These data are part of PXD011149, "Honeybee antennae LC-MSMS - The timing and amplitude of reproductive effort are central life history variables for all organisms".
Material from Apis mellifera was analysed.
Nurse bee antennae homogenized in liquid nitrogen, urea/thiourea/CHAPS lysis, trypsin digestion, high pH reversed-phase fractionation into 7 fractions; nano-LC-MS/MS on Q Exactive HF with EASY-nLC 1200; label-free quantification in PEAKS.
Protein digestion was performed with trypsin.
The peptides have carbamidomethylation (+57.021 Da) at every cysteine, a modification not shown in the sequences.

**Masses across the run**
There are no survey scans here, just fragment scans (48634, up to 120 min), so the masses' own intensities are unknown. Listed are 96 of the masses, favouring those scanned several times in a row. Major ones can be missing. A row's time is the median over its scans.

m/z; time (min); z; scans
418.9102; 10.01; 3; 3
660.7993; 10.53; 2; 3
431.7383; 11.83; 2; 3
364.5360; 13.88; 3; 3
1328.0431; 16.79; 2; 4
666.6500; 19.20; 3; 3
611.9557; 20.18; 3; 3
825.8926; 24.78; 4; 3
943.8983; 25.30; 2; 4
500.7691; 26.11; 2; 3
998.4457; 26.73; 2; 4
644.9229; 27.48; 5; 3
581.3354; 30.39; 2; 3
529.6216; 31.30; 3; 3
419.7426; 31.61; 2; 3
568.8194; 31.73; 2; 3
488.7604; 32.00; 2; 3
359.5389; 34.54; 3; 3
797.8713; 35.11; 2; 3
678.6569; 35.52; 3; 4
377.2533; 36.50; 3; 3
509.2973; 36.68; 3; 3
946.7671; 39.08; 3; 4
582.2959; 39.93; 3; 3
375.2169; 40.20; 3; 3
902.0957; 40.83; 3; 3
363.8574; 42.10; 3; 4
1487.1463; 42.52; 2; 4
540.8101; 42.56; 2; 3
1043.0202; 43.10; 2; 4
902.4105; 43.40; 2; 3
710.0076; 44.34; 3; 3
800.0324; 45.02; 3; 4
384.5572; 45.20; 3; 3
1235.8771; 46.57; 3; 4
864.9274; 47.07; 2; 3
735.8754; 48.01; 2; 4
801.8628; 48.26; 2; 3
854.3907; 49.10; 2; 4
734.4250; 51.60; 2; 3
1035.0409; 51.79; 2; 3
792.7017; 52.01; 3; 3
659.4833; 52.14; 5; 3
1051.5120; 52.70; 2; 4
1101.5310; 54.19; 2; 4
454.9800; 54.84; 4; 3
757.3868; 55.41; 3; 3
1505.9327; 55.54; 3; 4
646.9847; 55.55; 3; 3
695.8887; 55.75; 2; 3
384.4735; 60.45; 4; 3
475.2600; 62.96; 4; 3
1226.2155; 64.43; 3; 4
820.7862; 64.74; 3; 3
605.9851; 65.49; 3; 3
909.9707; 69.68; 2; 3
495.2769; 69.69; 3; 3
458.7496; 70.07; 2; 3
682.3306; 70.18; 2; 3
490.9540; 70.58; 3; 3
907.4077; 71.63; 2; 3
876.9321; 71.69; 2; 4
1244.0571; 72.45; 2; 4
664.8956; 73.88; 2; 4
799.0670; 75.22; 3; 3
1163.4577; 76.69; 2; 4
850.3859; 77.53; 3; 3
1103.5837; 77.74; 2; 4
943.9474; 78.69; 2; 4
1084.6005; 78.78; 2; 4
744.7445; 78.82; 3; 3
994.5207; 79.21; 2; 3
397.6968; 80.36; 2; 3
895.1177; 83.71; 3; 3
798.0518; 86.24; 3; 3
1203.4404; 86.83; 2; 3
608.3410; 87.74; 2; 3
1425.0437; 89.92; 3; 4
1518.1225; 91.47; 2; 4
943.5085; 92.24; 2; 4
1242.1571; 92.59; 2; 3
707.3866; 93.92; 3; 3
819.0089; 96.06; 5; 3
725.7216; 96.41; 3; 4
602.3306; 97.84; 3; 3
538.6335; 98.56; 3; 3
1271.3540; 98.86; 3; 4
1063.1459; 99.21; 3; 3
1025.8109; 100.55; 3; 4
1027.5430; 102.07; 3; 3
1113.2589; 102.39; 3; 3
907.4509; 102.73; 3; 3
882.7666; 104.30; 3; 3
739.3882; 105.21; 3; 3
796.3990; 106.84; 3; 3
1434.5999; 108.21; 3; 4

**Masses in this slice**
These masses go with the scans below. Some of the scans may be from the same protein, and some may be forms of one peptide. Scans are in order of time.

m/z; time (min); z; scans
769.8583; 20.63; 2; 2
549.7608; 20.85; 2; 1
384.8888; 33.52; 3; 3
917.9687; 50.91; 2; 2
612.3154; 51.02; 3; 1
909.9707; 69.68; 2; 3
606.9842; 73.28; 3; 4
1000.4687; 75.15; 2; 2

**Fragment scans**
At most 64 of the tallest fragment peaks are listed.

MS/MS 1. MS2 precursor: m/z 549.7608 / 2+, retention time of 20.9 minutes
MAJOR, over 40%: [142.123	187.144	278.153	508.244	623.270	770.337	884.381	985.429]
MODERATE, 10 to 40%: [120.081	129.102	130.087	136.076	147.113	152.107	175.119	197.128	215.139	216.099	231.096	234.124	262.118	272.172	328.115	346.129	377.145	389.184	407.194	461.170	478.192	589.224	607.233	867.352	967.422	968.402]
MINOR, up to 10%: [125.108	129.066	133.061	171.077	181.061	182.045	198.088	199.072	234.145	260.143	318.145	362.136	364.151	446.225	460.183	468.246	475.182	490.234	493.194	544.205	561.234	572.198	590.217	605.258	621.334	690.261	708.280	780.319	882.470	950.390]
Peak labels: immonium F 120.081, y1-H2O 129.102, y1-NH3 130.087, y1 147.113, a2 187.144, b2-H2O 197.128, internal TN-H2O 198.088, b2 215.139, internal TN 216.099, internal TE 231.096, internal NF-CO 234.124, y2-H2O 260.143, internal NF 262.118, y2 278.153, internal TEM 362.136, internal FDT 364.151, internal NFD 377.145, y3-H2O 389.184, y3 407.194, internal TNFD 478.192, y4-H2O 490.234, internal FDTE 493.194, y4 508.244, y5-H2O 605.258, y5 623.270, y6 770.337, y7-NH3 867.352, y7 884.381, y8-H2O 967.422, y8-NH3 968.402, y8 985.429
Proposed peptides:
#1 ITNFDTEMK, 0.99

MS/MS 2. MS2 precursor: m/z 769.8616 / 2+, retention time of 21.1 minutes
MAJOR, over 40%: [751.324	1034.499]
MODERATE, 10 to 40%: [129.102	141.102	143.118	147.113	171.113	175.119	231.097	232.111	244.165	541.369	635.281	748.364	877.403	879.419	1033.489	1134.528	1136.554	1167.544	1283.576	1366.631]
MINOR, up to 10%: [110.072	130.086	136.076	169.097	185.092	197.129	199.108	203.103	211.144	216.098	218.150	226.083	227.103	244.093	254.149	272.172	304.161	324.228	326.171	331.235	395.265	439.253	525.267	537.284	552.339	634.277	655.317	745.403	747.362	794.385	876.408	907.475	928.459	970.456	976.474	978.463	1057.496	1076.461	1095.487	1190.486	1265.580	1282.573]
Peak labels: y1-H2O 129.102, y1-NH3 130.086, a2 141.102, y1 147.113, b2 169.097, y2 244.165, y8 928.459, y9 1057.496, y11-H2O 1265.580
Proposed peptides:
#1 APSPEECPADQLPK, 0.90

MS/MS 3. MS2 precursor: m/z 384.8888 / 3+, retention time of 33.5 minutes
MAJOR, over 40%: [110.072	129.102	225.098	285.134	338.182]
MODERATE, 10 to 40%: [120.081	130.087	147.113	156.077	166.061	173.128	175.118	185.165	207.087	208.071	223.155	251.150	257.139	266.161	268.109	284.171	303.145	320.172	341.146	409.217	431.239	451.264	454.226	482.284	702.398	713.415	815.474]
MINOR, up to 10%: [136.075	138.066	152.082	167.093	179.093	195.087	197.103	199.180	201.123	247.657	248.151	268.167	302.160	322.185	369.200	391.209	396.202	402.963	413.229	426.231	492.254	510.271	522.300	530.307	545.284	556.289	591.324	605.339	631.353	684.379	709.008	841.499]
Peak labels: immonium H 110.072, immonium F 120.081, y1-H2O 129.102, y1-NH3 130.087, y1 147.113, a2 173.128, internal SH-CO 197.103, b2 201.123, internal SH-H2O 207.087, internal HI-CO 223.155, internal SH 225.098, internal HI 251.150, internal FH-CO 257.139, y2-H2O 266.161, y2 284.171, internal FH 285.134, b3-H2O 320.172, internal HIA 322.185, b3 338.182, internal SHIA 409.217, y3-H2O 413.229, y3 431.239, b4 451.264, b5 522.300, y4 530.307, b6-H2O 605.339, y5 631.353, y6-H2O 684.379, y6 702.398, y7 815.474
Proposed peptides:
#1 LSHIATVFHK, 0.99

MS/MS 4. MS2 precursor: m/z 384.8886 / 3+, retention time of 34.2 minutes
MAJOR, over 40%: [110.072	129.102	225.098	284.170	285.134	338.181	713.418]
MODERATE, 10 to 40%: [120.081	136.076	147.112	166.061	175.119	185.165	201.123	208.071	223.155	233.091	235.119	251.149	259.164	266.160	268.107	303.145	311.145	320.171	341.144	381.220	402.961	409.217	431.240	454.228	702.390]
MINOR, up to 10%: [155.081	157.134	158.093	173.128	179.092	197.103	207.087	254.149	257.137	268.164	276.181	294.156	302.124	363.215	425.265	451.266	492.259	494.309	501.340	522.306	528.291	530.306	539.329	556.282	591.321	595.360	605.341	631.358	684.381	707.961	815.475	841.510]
Same precursor as scan 3. The peaks in common include scan 3's b5, y1, y2, y3, y4, y5, y6 and y7.
Peak labels: immonium H 110.072, immonium F 120.081, y1-H2O 129.102, y1 147.112, a2 173.128, b2 201.123, y2-H2O 266.160, y2 284.170, b3-H2O 320.171, b3 338.181, internal SHIA 409.217, y3 431.240, b4 451.266, a5 494.309, b5 522.306, y4 530.306, b6-H2O 605.341, y5 631.358, y6-H2O 684.381, y6 702.390, y7 815.475
Proposed peptides:
#1 LSHIATVFHK, 0.99

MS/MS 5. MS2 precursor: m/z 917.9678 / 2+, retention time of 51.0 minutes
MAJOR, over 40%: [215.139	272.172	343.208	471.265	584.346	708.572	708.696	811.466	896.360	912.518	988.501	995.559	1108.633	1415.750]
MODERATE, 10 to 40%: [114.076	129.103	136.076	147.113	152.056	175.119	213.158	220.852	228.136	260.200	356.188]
Peak labels: y1 175.119, internal VI 213.158, b2 228.136, y2 272.172, y3 343.208, b3 356.188, y4 471.265, y5 584.346, y7 811.466, y8 912.518, y9-CH4SO 995.559
Proposed peptides:
#1 LNQCFLM[+15.9949]TQVIQAPR, 0.99

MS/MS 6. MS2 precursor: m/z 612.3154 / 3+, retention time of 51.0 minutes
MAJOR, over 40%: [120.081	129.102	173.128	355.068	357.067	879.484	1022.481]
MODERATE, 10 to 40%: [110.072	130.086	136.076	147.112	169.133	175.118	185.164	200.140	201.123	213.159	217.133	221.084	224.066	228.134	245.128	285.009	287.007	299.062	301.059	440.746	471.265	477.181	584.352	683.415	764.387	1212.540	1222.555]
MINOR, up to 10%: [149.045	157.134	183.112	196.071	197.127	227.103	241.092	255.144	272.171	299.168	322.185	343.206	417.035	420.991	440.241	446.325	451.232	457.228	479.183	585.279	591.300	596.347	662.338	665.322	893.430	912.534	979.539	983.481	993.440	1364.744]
The same neutral mass as scan 5, at another charge and at about the same time. Shared peaks include scan 5's b2, y1, y2, y3, y4, y5 and y8.
Peak labels: immonium F 120.081, y1 175.118, a2 200.140, b2 228.134, y2-NH3 255.144, y2 272.171, y3 343.206, y4 471.265, y5 584.352, y6 683.415, y8 912.534
Proposed peptides:
#1 LNQCFLM[+15.9949]TQVIQAPR, 0.99

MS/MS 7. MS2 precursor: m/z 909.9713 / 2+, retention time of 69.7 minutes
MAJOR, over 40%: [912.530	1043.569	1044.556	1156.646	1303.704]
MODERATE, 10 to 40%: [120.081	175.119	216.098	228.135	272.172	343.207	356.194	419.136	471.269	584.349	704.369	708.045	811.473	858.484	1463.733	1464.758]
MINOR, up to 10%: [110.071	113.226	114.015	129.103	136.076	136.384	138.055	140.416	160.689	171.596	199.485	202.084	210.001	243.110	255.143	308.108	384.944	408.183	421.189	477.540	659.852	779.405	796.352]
Relative to scan 5, the neutral mass is about 15.99 Da lighter. Shared peaks include scan 5's b3, y1, y2, y3, y4, y5, y7 and y8.
Peak labels: immonium F 120.081, y1 175.119, b2 228.135, internal NQ 243.110, y2-NH3 255.143, y2 272.172, internal CF 308.108, y3 343.207, b3 356.194, internal CFL 421.189, y4 471.269, y5 584.349, y7 811.473, y8 912.530, y9 1043.569, y10 1156.646, y11 1303.704, y12 1463.733
Proposed peptides:
#1 LNQCFLMTQVIQAPR, 0.99

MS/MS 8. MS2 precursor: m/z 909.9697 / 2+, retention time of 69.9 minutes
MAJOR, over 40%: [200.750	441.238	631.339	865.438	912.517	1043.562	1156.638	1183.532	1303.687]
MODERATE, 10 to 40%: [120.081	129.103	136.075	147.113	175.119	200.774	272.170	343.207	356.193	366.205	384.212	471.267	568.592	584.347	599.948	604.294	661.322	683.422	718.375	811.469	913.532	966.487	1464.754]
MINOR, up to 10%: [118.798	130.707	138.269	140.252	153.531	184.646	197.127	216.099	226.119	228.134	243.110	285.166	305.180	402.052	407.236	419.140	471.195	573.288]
Same precursor as scan 7 and at about the same time. The peaks in common include scan 7's y2, y3, y4, y5, y7, y8, y9 and y10.
Peak labels: immonium F 120.081, y1 175.119, b2 228.134, y2 272.170, y3 343.207, b3 356.193, y4 471.267, y5 584.347, y6 683.422, y7 811.469, y8 912.517, y9 1043.562, y10 1156.638
Proposed peptides:
#1 LNQCFLMTQVIQAPR, 0.99

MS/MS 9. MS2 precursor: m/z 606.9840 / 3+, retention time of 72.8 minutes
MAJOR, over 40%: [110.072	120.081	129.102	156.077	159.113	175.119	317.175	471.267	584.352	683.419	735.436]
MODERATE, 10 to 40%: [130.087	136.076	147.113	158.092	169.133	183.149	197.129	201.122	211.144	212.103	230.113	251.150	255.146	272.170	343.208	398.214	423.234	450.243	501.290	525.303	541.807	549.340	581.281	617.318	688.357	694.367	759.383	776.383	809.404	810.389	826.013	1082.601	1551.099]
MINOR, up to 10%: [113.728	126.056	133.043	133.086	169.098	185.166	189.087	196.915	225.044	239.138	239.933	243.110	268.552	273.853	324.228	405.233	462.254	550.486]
Same neutral mass as scan 7, at another charge, but 3 min later. The peaks in common include that scan's y1, y2, y3, y4 and y5.
Peak labels: immonium F 120.081, immonium C(cam) 133.043, y1-NH3 158.092, y1 175.119, y2-NH3 255.146, y2 272.170, y3 343.208, y4 471.267, y5 584.352, y6 683.419, b6 776.383
Proposed peptides:
#1 LNQCFLMTQVIQAPR, 0.99

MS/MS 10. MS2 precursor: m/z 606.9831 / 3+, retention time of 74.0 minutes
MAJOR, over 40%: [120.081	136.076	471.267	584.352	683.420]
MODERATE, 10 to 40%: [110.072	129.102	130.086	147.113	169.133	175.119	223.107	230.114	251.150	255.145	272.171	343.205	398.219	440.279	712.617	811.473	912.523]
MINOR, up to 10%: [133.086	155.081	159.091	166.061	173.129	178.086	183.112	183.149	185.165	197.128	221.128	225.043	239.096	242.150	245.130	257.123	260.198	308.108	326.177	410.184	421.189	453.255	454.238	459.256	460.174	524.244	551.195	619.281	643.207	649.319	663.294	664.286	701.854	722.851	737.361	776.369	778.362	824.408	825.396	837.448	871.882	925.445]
Same neutral mass as scan 7, in a different charge state, but 4 min later. Shared peaks include scan 7's y1, y2, y3, y4, y5, y7 and y8.
Peak labels: immonium F 120.081, y1 175.119, internal TQ 230.114, internal IQ 242.150, internal LM 245.130, y2-NH3 255.145, y2 272.171, internal CF 308.108, y3-NH3 326.177, y3 343.205, internal CFL 421.189, y4-H2O 453.255, y4-NH3 454.238, y4 471.267, y5 584.352, b5 663.294, y6 683.420, b6 776.369, y7 811.473, y8 912.523
Proposed peptides:
#1 LNQCFLMTQVIQAPR, 0.99

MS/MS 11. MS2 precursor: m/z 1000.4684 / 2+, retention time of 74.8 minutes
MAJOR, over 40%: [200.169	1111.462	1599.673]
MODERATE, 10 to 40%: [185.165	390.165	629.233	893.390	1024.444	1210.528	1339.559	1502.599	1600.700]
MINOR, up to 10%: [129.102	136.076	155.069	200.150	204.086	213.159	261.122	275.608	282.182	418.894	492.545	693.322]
Peak labels: immonium Y 136.076, a2 185.165, b2 213.159, internal PY 261.122, b3-H2O 282.182, internal PYE 390.165, y5 693.322, y7 893.390, y8 1024.444, y9 1111.462, y10 1210.528, y11 1339.559, y13 1599.673
Proposed peptides:
#1 IVSTPYEVSMAENIMCR, 0.99

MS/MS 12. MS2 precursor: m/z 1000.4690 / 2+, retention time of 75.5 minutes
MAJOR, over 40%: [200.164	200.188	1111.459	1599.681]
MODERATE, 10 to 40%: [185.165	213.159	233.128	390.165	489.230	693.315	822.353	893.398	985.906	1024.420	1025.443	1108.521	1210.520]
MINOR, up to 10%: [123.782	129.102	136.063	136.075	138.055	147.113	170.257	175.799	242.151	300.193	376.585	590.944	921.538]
The same precursor as scan 11. The peaks in common include scan 11's b2, y5, y7, y9, y10 and y13.
Peak labels: immonium Y 136.075, a2 185.165, b2 213.159, b3 300.193, internal PYE 390.165, internal PYEV 489.230, y5 693.315, y6 822.353, y7 893.398, y8 1024.420, y9 1111.459, y10 1210.520, y13 1599.681
Proposed peptides:
#1 IVSTPYEVSMAENIMCR, 0.99

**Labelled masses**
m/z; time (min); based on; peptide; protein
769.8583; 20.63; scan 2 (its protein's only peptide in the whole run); APSPEECPADQLPK; Transmembrane protein 161B isoform X1 (A0A7M7LN44) (rests on one peptide)
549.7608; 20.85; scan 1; ITNFDTEMK; Uncharacterized protein LOC725439 (A0A7M7IGK5)
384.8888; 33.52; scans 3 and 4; LSHIATVFHK; Uncharacterized protein LOC725439 (A0A7M7IGK5)
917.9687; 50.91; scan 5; LNQCFLM[+15.9949]TQVIQAPR; Uncharacterized protein LOC725439 (A0A7M7IGK5)
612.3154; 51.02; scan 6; LNQCFLM[+15.9949]TQVIQAPR; Uncharacterized protein LOC725439 (A0A7M7IGK5)
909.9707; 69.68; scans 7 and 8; LNQCFLMTQVIQAPR; Uncharacterized protein LOC725439 (A0A7M7IGK5)
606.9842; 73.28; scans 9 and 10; LNQCFLMTQVIQAPR; Uncharacterized protein LOC725439 (A0A7M7IGK5)
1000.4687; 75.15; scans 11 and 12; IVSTPYEVSMAENIMCR; Transmembrane 9 superfamily member (A0A7M7RBZ4)

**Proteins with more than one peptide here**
- Scans 1, 3, 4, 5, 6, 7, 8, 9 and 10: 3 peptides of Uncharacterized protein LOC725439 (LOC725439, A0A7M7IGK5). These scans cover residues 353-367, 376-384 and 402-411 of its 417 residues.